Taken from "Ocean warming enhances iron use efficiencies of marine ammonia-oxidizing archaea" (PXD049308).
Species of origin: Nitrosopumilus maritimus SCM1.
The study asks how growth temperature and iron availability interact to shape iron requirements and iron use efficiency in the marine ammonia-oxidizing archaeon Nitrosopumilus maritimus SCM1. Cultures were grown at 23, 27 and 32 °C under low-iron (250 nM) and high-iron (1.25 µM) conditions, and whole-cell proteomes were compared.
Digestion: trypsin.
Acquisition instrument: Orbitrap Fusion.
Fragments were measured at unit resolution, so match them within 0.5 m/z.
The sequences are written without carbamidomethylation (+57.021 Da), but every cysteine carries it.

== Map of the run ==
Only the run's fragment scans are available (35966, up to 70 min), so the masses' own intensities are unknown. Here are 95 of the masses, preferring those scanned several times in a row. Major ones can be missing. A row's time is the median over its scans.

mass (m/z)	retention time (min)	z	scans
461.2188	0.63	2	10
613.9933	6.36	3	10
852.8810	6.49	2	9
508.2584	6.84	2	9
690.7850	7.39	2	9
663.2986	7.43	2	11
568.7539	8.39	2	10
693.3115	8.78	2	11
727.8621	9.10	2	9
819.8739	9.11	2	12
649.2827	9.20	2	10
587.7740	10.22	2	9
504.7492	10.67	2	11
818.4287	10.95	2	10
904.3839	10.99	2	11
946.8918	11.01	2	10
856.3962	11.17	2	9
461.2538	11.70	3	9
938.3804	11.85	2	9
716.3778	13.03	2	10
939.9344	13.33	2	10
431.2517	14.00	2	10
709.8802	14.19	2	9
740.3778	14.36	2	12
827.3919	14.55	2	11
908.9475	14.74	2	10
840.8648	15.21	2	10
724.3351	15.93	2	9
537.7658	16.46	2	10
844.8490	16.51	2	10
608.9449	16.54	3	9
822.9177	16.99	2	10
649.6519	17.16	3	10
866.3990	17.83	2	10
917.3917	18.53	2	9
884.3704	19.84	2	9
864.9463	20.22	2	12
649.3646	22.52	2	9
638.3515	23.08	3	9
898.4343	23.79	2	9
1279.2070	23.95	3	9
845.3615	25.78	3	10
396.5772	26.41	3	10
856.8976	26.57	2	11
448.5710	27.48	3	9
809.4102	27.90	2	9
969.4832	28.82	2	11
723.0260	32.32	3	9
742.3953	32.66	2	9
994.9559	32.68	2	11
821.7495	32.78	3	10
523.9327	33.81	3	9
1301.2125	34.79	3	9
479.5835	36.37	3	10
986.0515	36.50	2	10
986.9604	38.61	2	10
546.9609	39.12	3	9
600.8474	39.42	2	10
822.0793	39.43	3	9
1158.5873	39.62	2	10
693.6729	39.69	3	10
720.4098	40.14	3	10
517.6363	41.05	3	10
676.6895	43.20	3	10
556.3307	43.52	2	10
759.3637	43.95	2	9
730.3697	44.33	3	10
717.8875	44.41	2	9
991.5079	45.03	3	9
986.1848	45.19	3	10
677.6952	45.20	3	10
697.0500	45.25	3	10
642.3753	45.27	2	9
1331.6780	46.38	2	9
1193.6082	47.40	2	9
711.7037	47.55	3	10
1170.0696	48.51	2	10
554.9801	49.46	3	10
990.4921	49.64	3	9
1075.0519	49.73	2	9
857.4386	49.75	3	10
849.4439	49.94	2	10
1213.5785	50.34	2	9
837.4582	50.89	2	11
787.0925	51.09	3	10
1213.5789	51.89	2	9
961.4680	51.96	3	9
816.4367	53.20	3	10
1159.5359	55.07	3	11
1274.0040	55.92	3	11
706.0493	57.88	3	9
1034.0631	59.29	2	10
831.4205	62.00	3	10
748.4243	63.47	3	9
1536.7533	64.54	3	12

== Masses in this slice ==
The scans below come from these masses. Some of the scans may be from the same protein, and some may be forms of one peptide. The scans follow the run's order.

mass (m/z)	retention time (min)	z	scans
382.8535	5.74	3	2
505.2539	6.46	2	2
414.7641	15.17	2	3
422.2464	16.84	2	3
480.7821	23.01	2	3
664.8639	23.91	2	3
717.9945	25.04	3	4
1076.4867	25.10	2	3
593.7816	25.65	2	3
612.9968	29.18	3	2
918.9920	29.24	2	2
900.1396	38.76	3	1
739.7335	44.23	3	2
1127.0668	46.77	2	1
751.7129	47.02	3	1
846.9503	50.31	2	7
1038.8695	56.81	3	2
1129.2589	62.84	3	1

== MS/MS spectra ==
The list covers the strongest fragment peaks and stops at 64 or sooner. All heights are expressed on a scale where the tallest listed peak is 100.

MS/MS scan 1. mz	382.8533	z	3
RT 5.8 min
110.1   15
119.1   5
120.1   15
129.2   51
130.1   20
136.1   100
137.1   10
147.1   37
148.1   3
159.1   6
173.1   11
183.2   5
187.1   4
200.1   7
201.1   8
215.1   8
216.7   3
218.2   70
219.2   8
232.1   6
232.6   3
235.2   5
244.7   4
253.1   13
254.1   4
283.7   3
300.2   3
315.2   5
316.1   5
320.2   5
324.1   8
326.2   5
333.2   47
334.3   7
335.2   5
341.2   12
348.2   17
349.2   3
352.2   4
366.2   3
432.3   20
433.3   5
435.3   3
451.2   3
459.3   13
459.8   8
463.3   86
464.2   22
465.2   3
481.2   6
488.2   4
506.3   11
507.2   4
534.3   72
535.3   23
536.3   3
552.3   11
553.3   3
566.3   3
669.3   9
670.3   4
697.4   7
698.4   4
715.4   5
Annotation:
* 110.1 = imm(H)
* 129.2 = y1-H2O
* 136.1 = imm(Y)
* 147.1 = y1
* 200.1 = y2-H2O
* 201.1 = a2 or y2-NH3
* 218.2 = y2
* 315.2 = y3-H2O
* 316.1 = y3-NH3
* 333.2 = y3
* 348.2 = b3-H2O
* 366.2 = b3
* 432.3 = y4
* 433.3 = y4 iso1
* 459.8 = y8++
* 463.3 = b4-H2O
* 464.2 = b4-H2O iso1
* 481.2 = b4
* 534.3 = b5-H2O
* 535.3 = b5-H2O iso1
* 552.3 = b5
* 553.3 = b5 iso1
* 697.4 = b6-H2O
* 698.4 = b6-H2O iso1
* 715.4 = b6
Top hit: EVHDAYVDAK 0.99
Protein: Blue (Type 1) copper domain protein (Nmar_0815, A9A5K0)

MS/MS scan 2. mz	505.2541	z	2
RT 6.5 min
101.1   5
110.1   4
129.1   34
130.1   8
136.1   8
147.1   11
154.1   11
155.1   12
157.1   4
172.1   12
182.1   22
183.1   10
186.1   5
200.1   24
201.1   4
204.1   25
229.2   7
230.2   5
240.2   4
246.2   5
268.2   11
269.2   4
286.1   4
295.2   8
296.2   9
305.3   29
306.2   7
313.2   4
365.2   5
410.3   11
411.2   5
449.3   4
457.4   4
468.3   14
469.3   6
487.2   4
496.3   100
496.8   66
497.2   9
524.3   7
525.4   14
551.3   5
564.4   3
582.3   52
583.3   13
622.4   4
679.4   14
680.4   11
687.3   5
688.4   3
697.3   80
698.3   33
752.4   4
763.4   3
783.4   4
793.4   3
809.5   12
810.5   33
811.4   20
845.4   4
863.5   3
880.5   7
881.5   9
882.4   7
Annotation:
* 101.1 = a1
* 129.1 = y1-H2O
* 136.1 = imm(Y)
* 147.1 = y1
* 172.1 = a2
* 182.1 = b2-H2O
* 186.1 = y2-H2O
* 200.1 = b2
* 204.1 = y2
* 295.2 = b3-H2O
* 296.2 = b3-NH3
* 305.3 = y3
* 313.2 = b3
* 410.3 = b4-H2O
* 468.3 = y4
* 469.3 = y4 iso1
* 496.3 = precursor-H2O++
* 524.3 = b6-H2O
* 525.4 = y5
* 564.4 = y6-H2O
* 582.3 = y6
* 583.3 = y6 iso1
* 679.4 = y7-H2O
* 687.3 = b7-H2O
* 697.3 = y7
* 698.3 = y7 iso1
* 793.4 = y8-NH3
* 810.5 = y8
* 811.4 = y8 iso1
* 845.4 = b9-H2O
* 881.5 = y9
Top hit: QAIDGGYTGK 0.99
Protein: Putative [LysW]-aminoadipate/[LysW]-glutamate kinase (lysZ, A9A1K7)

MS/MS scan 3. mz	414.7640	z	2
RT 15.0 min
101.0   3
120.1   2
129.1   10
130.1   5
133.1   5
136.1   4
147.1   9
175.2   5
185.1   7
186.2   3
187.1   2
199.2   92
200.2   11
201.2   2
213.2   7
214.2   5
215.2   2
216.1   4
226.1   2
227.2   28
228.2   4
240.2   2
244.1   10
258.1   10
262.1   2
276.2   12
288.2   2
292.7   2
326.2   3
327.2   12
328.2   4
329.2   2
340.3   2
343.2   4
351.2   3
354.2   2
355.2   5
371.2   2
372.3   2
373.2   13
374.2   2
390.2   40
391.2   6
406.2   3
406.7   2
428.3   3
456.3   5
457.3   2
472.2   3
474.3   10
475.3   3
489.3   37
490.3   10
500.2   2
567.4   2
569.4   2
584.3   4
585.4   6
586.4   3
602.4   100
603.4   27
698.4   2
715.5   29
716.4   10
Annotation:
* 129.1 = y1-H2O
* 147.1 = y1
* 199.2 = a2
* 227.2 = b2
* 258.1 = y2-H2O
* 276.2 = y2
* 340.3 = b3
* 372.3 = y3-H2O
* 373.2 = y3-NH3
* 374.2 = y3-NH3 iso1
* 390.2 = y3
* 391.2 = y3 iso1
* 472.2 = y4-NH3
* 489.3 = y4
* 490.3 = y4 iso1
* 584.3 = y5-H2O
* 585.4 = y5-NH3
* 586.4 = y5-NH3 iso1
* 602.4 = y5
* 603.4 = y5 iso1
* 715.5 = y6
* 716.4 = y6 iso1
Top hit: LLIVNEK 0.99
Protein: Putative [LysW]-aminoadipate/[LysW]-glutamate kinase (lysZ, A9A1K7)

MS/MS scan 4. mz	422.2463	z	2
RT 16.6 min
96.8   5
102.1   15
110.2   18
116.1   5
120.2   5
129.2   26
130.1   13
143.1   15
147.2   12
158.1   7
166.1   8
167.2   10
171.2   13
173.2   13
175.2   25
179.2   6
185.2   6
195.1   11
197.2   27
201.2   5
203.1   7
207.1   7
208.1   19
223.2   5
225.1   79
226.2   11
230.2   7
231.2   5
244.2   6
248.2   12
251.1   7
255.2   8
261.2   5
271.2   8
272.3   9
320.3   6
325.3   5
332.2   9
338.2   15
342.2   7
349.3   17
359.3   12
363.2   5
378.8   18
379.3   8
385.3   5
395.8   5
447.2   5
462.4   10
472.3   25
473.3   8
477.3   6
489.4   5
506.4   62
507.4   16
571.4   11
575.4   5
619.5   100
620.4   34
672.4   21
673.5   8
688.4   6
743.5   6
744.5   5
Annotation:
* 110.2 = imm(H)
* 120.2 = imm(F)
* 158.1 = y1-NH3
* 175.2 = y1
* 197.2 = a2
* 207.1 = b2-H2O
* 225.1 = b2
* 271.2 = y2-NH3
* 320.3 = b3-H2O
* 338.2 = b3
* 342.2 = y3-NH3
* 359.3 = y3
* 378.8 = y6++
* 489.4 = y4-NH3
* 506.4 = y4
* 507.4 = y4 iso1
* 619.5 = y5
* 620.4 = y5 iso1
Top hit: SHLFAIR 0.99
Protein: Transcription elongation factor Spt5 (spt5, A9A583)

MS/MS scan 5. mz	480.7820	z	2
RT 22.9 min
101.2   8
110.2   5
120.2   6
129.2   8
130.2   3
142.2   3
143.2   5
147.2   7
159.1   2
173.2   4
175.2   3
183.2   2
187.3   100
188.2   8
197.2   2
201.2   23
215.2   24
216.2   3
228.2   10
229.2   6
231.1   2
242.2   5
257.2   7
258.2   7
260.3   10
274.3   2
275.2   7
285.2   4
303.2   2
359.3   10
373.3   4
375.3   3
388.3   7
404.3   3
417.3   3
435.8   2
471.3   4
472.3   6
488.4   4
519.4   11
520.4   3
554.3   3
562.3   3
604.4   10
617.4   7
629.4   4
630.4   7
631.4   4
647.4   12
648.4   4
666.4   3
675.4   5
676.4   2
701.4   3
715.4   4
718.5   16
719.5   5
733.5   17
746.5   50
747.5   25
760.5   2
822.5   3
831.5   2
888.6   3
Annotation:
* 129.2 = y1-H2O
* 147.2 = y1
* 187.3 = a2
* 197.2 = b2-H2O
* 215.2 = b2
* 257.2 = y2-H2O
* 258.2 = y2-NH3
* 260.3 = y4++
* 275.2 = y2
* 388.3 = y3
* 519.4 = y4
* 520.4 = y4 iso1
* 629.4 = y5-H2O
* 630.4 = y5-NH3
* 631.4 = y5-NH3 iso1
* 647.4 = y5
* 648.4 = y5 iso1
* 746.5 = y6
* 747.5 = y6 iso1
Top hit: TIVQMLQK 0.99
Protein: Putative [LysW]-aminoadipate/[LysW]-glutamate kinase (lysZ, A9A1K7)

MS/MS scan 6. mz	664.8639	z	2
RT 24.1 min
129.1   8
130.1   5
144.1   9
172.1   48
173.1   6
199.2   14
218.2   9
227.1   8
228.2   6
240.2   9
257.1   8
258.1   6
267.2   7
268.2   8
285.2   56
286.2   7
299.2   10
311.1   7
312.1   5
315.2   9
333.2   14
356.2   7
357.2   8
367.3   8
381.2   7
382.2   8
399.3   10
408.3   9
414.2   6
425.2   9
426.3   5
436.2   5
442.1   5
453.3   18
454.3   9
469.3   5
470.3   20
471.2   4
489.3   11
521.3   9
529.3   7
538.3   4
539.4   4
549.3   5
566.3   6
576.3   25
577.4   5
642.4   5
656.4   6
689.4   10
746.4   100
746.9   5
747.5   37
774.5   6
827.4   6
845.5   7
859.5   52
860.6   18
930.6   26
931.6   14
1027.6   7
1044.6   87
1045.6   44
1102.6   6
Annotation:
* 129.1 = y1-H2O
* 144.1 = a2
* 172.1 = b2
* 218.2 = y2
* 257.1 = a3
* 267.2 = b3-H2O
* 268.2 = b3-NH3
* 285.2 = b3
* 315.2 = y3-H2O
* 333.2 = y3
* 381.2 = b4-H2O
* 382.2 = b4-NH3
* 399.3 = b4
* 453.3 = b5-NH3
* 470.3 = b5
* 471.2 = b5 iso1
* 489.3 = y5
* 566.3 = b6-NH3
* 576.3 = y6
* 577.4 = y6 iso1
* 689.4 = y7
* 746.4 = y8
* 859.5 = y9
* 860.6 = y9 iso1
* 930.6 = y10
* 931.6 = y10 iso1
* 1027.6 = y11-NH3
* 1044.6 = y11
* 1045.6 = y11 iso1
Top hit: NGINAIGLSGVDAK 0.99
Protein: Putative [LysW]-aminoadipate/[LysW]-glutamate kinase (lysZ, A9A1K7)

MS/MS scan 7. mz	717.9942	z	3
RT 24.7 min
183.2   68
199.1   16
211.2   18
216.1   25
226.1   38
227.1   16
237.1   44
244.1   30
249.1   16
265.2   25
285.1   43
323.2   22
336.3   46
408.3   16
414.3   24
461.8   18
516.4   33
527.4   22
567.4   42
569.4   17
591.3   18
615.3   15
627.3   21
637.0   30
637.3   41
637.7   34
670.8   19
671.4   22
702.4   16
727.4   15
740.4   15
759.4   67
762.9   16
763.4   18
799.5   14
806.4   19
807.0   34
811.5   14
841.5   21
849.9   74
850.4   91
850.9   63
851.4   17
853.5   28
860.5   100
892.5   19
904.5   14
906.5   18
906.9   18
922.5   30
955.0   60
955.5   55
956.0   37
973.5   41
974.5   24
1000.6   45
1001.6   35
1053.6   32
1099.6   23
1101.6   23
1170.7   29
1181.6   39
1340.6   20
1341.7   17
Annotation:
* 216.1 = a2
* 226.1 = b2-H2O
* 244.1 = b2
* 285.1 = y2
* 323.2 = b3-H2O
* 414.3 = y3
* 527.4 = y4
* 567.4 = b11-H2O++ or y15+++
* 627.3 = y10++
* 637.3 = y17+++
* 670.8 = y11++
* 727.4 = y6 or y12++
* 762.9 = y13++
* 806.4 = y14++
* 849.9 = y15++
* 906.9 = y16++
* 955.0 = y17++
* 1340.6 = y11
* 1341.7 = y11 iso1
Top hit: ENPISSAISHDNCTVIEHE 0.99
Protein: Putative [LysW]-aminoadipate/[LysW]-glutamate kinase (lysZ, A9A1K7)

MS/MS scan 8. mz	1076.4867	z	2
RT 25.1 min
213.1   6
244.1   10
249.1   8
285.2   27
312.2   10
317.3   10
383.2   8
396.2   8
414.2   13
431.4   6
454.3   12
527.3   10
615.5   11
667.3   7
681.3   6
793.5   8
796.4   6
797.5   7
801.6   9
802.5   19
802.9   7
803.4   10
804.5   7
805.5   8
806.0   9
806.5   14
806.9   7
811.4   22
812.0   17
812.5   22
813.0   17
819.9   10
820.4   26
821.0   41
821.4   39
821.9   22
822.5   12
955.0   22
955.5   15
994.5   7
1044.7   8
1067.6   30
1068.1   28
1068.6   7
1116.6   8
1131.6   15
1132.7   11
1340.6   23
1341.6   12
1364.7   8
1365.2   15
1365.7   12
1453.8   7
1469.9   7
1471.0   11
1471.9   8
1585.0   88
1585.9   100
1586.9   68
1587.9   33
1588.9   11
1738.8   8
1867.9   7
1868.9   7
Same neutral mass as scan 7, at another charge and at about the same time. Shared peaks include scan 7's b2, y2, y3, y4, y11, y14++ and y17++.
Annotation:
* 244.1 = b2
* 285.2 = y2
* 396.2 = y3-H2O
* 414.2 = y3
* 454.3 = b4
* 527.3 = y4
* 681.3 = b7-H2O
* 797.5 = y14-H2O++
* 806.5 = y14++
* 812.5 = b8
* 955.0 = y17++
* 1067.6 = precursor-H2O++
* 1116.6 = y9
* 1340.6 = y11
* 1341.6 = y11 iso1
* 1453.8 = y12
* 1738.8 = b16
* 1867.9 = b17
* 1868.9 = b17 iso1
Top hit: ENPISSAISHDNCTVIEHE 0.99
Protein: Putative [LysW]-aminoadipate/[LysW]-glutamate kinase (lysZ, A9A1K7)

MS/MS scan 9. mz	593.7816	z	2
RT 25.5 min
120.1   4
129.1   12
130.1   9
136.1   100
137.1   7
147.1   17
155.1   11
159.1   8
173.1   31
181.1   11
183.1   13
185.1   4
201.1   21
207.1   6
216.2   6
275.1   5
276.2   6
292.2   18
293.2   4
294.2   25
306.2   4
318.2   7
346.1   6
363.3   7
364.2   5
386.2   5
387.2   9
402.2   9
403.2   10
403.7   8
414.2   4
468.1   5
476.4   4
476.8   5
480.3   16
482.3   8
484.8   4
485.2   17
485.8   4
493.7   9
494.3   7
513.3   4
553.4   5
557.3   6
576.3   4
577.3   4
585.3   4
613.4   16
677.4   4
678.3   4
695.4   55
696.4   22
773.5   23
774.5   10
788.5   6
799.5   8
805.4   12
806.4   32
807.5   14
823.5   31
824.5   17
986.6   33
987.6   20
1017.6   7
Annotation:
* 120.1 = imm(F)
* 129.1 = y1-H2O
* 136.1 = imm(Y)
* 147.1 = y1
* 159.1 = imm(W)
* 173.1 = a2
* 183.1 = b2-H2O
* 201.1 = b2
* 276.2 = y2-H2O
* 294.2 = y2
* 346.1 = b3-H2O
* 364.2 = b3
* 403.2 = y6-H2O++
* 480.3 = y3
* 493.7 = y7++
* 576.3 = b5-NH3
* 577.3 = y4-NH3
* 677.4 = y5-H2O
* 695.4 = y5
* 696.4 = y5 iso1
* 805.4 = y6-H2O
* 806.4 = y6-NH3
* 807.5 = y6-NH3 iso1
* 823.5 = y6
* 824.5 = y6 iso1
* 986.6 = y7
* 987.6 = y7 iso1
Top hit: EAYQTNWFK 0.99
Protein: Blue (Type 1) copper domain protein (Nmar_0815, A9A5K0)

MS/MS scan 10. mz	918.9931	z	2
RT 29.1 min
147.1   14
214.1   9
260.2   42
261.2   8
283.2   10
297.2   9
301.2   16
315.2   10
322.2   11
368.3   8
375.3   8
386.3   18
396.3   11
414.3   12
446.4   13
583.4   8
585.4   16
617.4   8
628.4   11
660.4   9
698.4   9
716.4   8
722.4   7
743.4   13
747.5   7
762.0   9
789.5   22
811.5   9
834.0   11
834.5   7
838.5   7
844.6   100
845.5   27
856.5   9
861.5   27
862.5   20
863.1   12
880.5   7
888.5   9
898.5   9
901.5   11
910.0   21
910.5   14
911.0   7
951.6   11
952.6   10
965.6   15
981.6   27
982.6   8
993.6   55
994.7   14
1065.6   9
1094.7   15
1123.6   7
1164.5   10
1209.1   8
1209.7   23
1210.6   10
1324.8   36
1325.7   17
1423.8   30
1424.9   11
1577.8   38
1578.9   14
Annotation:
* 147.1 = y1
* 260.2 = y2
* 297.2 = b4-H2O
* 315.2 = b4
* 375.3 = y3
* 386.3 = a5
* 396.3 = b5-H2O
* 414.3 = b5
* 446.4 = y4
* 628.4 = b7
* 660.4 = y6
* 743.4 = b8
* 747.5 = y7
* 762.0 = y14++
* 789.5 = b16++
* 834.0 = y16++
* 838.5 = b9-H2O
* 844.6 = y8
* 845.5 = y8 iso1
* 856.5 = b9
* 910.0 = precursor-H2O++
* 965.6 = a10
* 981.6 = y9
* 982.6 = y9 iso1
* 993.6 = b10
* 994.7 = b10 iso1
* 1094.7 = y10
* 1209.7 = y11
* 1210.6 = y11 iso1
* 1324.8 = y12
* 1325.7 = y12 iso1
* 1423.8 = y13
* 1424.9 = y13 iso1
* 1577.8 = b16
* 1578.9 = b16 iso1
Top hit: IGGSVVDDLHPSTIADIK 0.99
Protein: Putative [LysW]-aminoadipate/[LysW]-glutamate kinase (lysZ, A9A1K7)

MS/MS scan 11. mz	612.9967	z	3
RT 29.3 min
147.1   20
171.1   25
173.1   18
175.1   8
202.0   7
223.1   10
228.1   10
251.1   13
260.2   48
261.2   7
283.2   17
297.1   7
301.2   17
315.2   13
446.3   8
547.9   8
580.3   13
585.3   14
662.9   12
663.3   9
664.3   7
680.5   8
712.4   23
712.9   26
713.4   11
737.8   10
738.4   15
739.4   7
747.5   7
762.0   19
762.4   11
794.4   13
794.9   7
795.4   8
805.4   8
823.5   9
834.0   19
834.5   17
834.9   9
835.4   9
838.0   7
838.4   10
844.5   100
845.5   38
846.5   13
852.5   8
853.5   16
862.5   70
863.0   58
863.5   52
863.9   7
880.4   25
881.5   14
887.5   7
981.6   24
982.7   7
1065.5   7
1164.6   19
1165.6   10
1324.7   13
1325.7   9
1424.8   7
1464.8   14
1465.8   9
Same neutral mass as scan 10, in a different charge state and at about the same time. Shared peaks include that scan's y2, y4, y7, y8, y9, y12, y14++ and y16++.
Annotation:
* 147.1 = y1
* 171.1 = b2
* 228.1 = b3
* 260.2 = y2
* 297.1 = b4-H2O
* 315.2 = b4
* 446.3 = y4
* 547.9 = y10++
* 580.3 = b12-H2O++
* 662.9 = y12++
* 712.4 = y13++
* 747.5 = y7
* 762.0 = y14++
* 805.4 = y15++
* 834.0 = y16++
* 838.4 = b9-H2O
* 844.5 = y8
* 845.5 = y8 iso1
* 853.5 = y17-H2O++
* 862.5 = y17++
* 981.6 = y9
* 982.7 = y9 iso1
* 1324.7 = y12
* 1325.7 = y12 iso1
Top hit: IGGSVVDDLHPSTIADIK 0.99
Protein: Putative [LysW]-aminoadipate/[LysW]-glutamate kinase (lysZ, A9A1K7)

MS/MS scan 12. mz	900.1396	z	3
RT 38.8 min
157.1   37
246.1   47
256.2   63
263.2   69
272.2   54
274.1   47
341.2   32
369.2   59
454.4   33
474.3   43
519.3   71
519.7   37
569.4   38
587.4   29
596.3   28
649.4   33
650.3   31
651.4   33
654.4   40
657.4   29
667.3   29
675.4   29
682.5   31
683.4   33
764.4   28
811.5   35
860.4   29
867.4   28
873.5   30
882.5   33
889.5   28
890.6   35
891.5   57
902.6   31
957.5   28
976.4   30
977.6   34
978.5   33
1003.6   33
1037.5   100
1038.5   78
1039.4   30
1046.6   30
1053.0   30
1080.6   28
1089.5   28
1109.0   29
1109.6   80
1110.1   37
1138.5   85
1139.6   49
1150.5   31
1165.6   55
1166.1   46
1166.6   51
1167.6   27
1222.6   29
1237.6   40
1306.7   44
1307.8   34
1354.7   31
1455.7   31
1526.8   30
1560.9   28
Annotation:
* 157.1 = b2
* 256.2 = b3
* 369.2 = b4
* 519.3 = y9++
* 682.5 = b7 or y6
* 811.5 = y7
* 873.5 = y16++
* 1037.5 = y9
* 1038.5 = y9 iso1
* 1109.0 = y21++
* 1138.5 = y10
* 1139.6 = y10 iso1
* 1165.6 = y22++
* 1222.6 = y23++
* 1237.6 = y11
* 1560.9 = b16
Top hit: GVVILLSDGVHNSGLVTPEEATEYAK 0.90
Protein: von Willebrand factor type A (Nmar_1641, A9A1M2)

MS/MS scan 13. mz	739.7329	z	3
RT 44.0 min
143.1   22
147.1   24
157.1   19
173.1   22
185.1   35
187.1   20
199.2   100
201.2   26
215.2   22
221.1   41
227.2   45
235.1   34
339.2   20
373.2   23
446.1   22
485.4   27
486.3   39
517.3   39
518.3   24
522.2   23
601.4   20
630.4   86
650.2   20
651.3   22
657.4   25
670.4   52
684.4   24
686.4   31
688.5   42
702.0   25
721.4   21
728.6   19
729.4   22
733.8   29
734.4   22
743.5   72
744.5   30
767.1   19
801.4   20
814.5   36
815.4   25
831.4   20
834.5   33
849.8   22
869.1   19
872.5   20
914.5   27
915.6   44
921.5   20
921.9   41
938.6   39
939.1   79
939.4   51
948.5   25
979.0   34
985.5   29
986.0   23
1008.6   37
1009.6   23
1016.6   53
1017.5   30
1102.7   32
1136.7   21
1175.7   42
Annotation:
* 147.1 = y1
* 199.2 = a2
* 227.2 = b2
* 446.1 = y4
* 486.3 = b5
* 517.3 = y5
* 601.4 = b12++
* 630.4 = y6
* 686.4 = b7
* 733.8 = precursor-H2O+++
* 743.5 = y7
* 744.5 = y7 iso1
* 814.5 = y8
* 815.4 = y8 iso1
* 914.5 = b9
* 915.6 = y9
* 1016.6 = y10
* 1017.5 = y10 iso1
* 1102.7 = b11
Top hit: ILASTEALDMGVTTALIANGQK 0.99
Protein: Putative [LysW]-aminoadipate/[LysW]-glutamate kinase (lysZ, A9A1K7)

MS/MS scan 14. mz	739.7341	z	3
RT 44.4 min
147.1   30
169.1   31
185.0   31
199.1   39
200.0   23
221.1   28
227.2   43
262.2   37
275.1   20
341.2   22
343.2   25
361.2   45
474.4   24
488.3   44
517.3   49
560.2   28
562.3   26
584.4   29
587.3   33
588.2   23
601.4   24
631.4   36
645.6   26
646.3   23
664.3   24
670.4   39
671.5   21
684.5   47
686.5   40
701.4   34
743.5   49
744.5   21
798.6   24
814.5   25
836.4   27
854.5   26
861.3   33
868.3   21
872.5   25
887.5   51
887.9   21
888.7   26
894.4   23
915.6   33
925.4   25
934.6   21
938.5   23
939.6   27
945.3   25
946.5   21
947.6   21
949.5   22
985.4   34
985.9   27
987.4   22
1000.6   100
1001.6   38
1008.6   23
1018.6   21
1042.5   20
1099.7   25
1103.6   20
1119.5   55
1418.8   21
Same precursor as scan 13 and at about the same time. Shared peaks include that scan's b2, b7, b12++, y1, y5, y7, y8 and y9.
Annotation:
* 147.1 = y1
* 199.1 = a2
* 227.2 = b2
* 275.1 = y2
* 517.3 = y5
* 587.3 = y12++
* 601.4 = b12++
* 686.5 = b7
* 743.5 = y7
* 744.5 = y7 iso1
* 814.5 = y8
* 915.6 = y9
* 934.6 = b19-H2O++
* 1418.8 = y14
Top hit: ILASTEALDMGVTTALIANGQK 0.90
Protein: Putative [LysW]-aminoadipate/[LysW]-glutamate kinase (lysZ, A9A1K7)

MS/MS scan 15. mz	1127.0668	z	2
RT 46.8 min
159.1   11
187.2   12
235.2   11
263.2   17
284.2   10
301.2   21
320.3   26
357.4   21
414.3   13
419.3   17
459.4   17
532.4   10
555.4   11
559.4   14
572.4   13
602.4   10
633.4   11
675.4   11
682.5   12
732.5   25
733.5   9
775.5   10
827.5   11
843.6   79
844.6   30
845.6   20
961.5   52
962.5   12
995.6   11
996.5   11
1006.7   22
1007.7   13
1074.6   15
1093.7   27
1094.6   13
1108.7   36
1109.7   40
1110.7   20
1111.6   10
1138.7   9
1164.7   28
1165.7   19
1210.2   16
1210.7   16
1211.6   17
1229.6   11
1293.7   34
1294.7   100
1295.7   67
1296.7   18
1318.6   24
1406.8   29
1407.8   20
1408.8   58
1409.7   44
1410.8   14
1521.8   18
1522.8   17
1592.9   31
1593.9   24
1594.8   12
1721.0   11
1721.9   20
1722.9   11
Annotation:
* 320.3 = b3
* 419.3 = b4
* 532.4 = b5
* 559.4 = y5
* 633.4 = a6
* 732.5 = b7
* 733.5 = b7 iso1
* 827.5 = b8-H2O
* 845.6 = b8
* 995.6 = y9
* 1093.7 = y10-NH3
* 1094.6 = y10-NH3 iso1
* 1110.7 = y10
* 1111.6 = y10 iso1
* 1294.7 = y12
* 1295.7 = y12 iso1
* 1408.8 = y13
* 1409.7 = y13 iso1
* 1521.8 = y14
* 1522.8 = y14 iso1
* 1592.9 = y15
* 1593.9 = y15 iso1
* 1721.9 = y16
* 1722.9 = y16 iso1
Top hit: GYVVIEAINPSDAYMAVEGVR 0.99
Protein: Transcription elongation factor Spt5 (spt5, A9A583)

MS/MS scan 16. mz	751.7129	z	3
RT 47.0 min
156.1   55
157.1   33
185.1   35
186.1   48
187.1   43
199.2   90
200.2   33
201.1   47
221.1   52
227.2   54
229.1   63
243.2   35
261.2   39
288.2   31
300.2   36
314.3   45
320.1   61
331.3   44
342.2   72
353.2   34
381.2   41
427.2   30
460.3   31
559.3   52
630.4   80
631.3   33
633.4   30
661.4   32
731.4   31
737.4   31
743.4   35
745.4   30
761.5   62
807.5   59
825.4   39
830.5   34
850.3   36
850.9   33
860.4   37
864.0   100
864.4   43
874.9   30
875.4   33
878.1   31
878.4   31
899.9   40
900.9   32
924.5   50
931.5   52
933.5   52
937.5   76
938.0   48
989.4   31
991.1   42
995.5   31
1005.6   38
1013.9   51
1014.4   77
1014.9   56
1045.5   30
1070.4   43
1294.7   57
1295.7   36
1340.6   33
The same neutral mass as scan 15, at another charge and at about the same time. Shared peaks include scan 15's b3, y5, y9 and y12.
Annotation:
* 221.1 = b2
* 320.1 = b3
* 331.3 = y3
* 460.3 = y4
* 559.3 = y5
* 630.4 = y6
* 631.3 = y6 iso1
* 633.4 = a6
* 661.4 = b6
* 761.5 = y7 or y14++
* 924.5 = y8
* 995.5 = y9
* 1294.7 = y12
* 1295.7 = y12 iso1
Top hit: GYVVIEAINPSDAYMAVEGVR 0.99
Protein: Transcription elongation factor Spt5 (spt5, A9A583)

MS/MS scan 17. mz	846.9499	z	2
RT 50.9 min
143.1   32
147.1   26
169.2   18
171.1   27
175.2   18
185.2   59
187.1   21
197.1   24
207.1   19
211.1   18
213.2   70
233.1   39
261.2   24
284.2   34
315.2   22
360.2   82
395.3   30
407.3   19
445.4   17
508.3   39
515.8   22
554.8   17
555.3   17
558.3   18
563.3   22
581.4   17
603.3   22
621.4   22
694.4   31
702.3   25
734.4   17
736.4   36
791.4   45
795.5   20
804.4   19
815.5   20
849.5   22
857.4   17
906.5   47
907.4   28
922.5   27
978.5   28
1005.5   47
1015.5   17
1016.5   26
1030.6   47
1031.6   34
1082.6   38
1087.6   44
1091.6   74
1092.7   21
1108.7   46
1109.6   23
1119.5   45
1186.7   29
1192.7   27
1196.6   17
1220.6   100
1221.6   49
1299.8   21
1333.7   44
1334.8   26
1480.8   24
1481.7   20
Annotation:
* 147.1 = y1
* 185.2 = a2
* 213.2 = b2
* 360.2 = b3
* 445.4 = a4
* 508.3 = y4
* 603.3 = y5-H2O
* 621.4 = y5
* 734.4 = y6
* 791.4 = y7
* 906.5 = y8
* 907.4 = y8 iso1
* 1005.5 = y9
* 1119.5 = y10
* 1220.6 = y11
* 1221.6 = y11 iso1
* 1299.8 = b12-NH3
* 1333.7 = y12
* 1334.8 = y12 iso1
* 1480.8 = y13
* 1481.7 = y13 iso1
Top hit: VLFITNVDGLLMDDK 0.99
Protein: Putative [LysW]-aminoadipate/[LysW]-glutamate kinase (lysZ, A9A1K7)

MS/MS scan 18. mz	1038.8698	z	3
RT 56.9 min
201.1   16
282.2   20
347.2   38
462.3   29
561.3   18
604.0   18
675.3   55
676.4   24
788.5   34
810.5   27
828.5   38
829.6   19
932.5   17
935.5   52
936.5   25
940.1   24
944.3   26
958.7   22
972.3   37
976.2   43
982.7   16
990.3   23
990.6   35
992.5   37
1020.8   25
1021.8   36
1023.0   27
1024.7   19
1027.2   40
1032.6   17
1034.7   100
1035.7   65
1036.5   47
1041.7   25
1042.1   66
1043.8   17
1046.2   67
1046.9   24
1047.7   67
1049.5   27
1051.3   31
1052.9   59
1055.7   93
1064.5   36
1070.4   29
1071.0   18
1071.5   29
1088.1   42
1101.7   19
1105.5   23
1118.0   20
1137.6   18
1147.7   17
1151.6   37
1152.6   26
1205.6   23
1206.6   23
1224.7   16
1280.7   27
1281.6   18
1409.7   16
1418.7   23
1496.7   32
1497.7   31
Annotation:
* 201.1 = b2
* 347.2 = y3
* 462.3 = y4
* 561.3 = y5
* 675.3 = y6
* 676.4 = y6 iso1
* 788.5 = y7
* 828.5 = b8
* 829.6 = b8 iso1
* 935.5 = y8
* 936.5 = y8 iso1
* 982.7 = b19++
* 1024.7 = b10
* 1046.2 = y19++
* 1064.5 = y9
* 1137.6 = b11
* 1151.6 = y10
* 1152.6 = y10 iso1
* 1206.6 = b12-H2O
* 1224.7 = b12
* 1280.7 = y11
* 1281.6 = y11 iso1
* 1409.7 = y12
* 1496.7 = y13
* 1497.7 = y13 iso1
Top hit: SLLDQGLTPVISPIAISEESEFLNVDGDR 0.99
Protein: Putative [LysW]-aminoadipate/[LysW]-glutamate kinase (lysZ, A9A1K7)

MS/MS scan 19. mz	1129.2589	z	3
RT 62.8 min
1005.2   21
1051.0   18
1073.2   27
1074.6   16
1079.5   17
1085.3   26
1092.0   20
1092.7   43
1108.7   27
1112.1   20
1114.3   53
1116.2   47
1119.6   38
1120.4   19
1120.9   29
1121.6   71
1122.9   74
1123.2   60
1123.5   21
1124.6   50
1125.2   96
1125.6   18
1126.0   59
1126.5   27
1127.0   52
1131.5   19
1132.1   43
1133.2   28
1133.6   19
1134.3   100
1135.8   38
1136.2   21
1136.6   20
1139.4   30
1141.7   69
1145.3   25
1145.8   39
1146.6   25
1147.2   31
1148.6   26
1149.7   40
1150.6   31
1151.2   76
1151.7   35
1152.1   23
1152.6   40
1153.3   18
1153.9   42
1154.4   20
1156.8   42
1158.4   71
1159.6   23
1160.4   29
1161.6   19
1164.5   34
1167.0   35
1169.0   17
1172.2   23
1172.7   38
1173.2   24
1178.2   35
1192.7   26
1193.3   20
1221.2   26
Annotation: no ion series assigned
Top hit: SVNAISSIEQGLGATAIGDGLALGVDMASSIPDKK 0.60; another sequence or form 0.40
Protein: von Willebrand factor type A (Nmar_1641, A9A1M2), if the peptide is right

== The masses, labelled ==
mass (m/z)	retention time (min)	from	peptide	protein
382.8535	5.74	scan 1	EVHDAYVDAK	Blue (Type 1) copper domain protein (A9A5K0)
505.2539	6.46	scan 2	QAIDGGYTGK	lysZ
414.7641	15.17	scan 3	LLIVNEK	lysZ
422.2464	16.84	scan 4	SHLFAIR	spt5
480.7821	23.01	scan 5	TIVQMLQK	lysZ
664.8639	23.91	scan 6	NGINAIGLSGVDAK	lysZ
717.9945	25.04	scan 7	ENPISSAISHDNCTVIEHE	lysZ
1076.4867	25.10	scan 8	ENPISSAISHDNCTVIEHE	lysZ
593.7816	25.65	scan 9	EAYQTNWFK	Blue (Type 1) copper domain protein (A9A5K0)
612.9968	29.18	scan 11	IGGSVVDDLHPSTIADIK	lysZ
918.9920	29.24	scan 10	IGGSVVDDLHPSTIADIK	lysZ
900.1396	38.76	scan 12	GVVILLSDGVHNSGLVTPEEATEYAK	von Willebrand factor type A (A9A1M2)
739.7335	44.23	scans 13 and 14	ILASTEALDMGVTTALIANGQK	lysZ
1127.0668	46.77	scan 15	GYVVIEAINPSDAYMAVEGVR	spt5
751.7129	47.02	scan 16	GYVVIEAINPSDAYMAVEGVR	spt5
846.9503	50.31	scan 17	VLFITNVDGLLMDDK	lysZ
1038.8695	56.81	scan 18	SLLDQGLTPVISPIAISEESEFLNVDGDR	lysZ
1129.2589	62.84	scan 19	SVNAISSIEQGLGATAIGDGLALGVDMASSIPDKK (uncertain)	von Willebrand factor type A (A9A1M2), if the peptide is right

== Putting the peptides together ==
- Scans 1 and 9: 2 peptides of Blue (Type 1) copper domain protein (Nmar_0815, A9A5K0). These scans cover residues 60-68 and 131-140 of its 539 residues.
- Scans 2, 3, 5, 6, 7, 8, 10, 11, 13, 14, 17 and 18: 9 peptides of Putative [LysW]-aminoadipate/[LysW]-glutamate kinase (lysZ, A9A1K7). These scans cover residues 6-23, 85-106, 116-122, 126-135, 146-174, 188-202 and 227-267 of its 267 residues.
- Scans 4, 15 and 16: 2 peptides of Transcription elongation factor Spt5 (spt5, A9A583). These scans cover residues 7-13 and 48-68 of its 152 residues.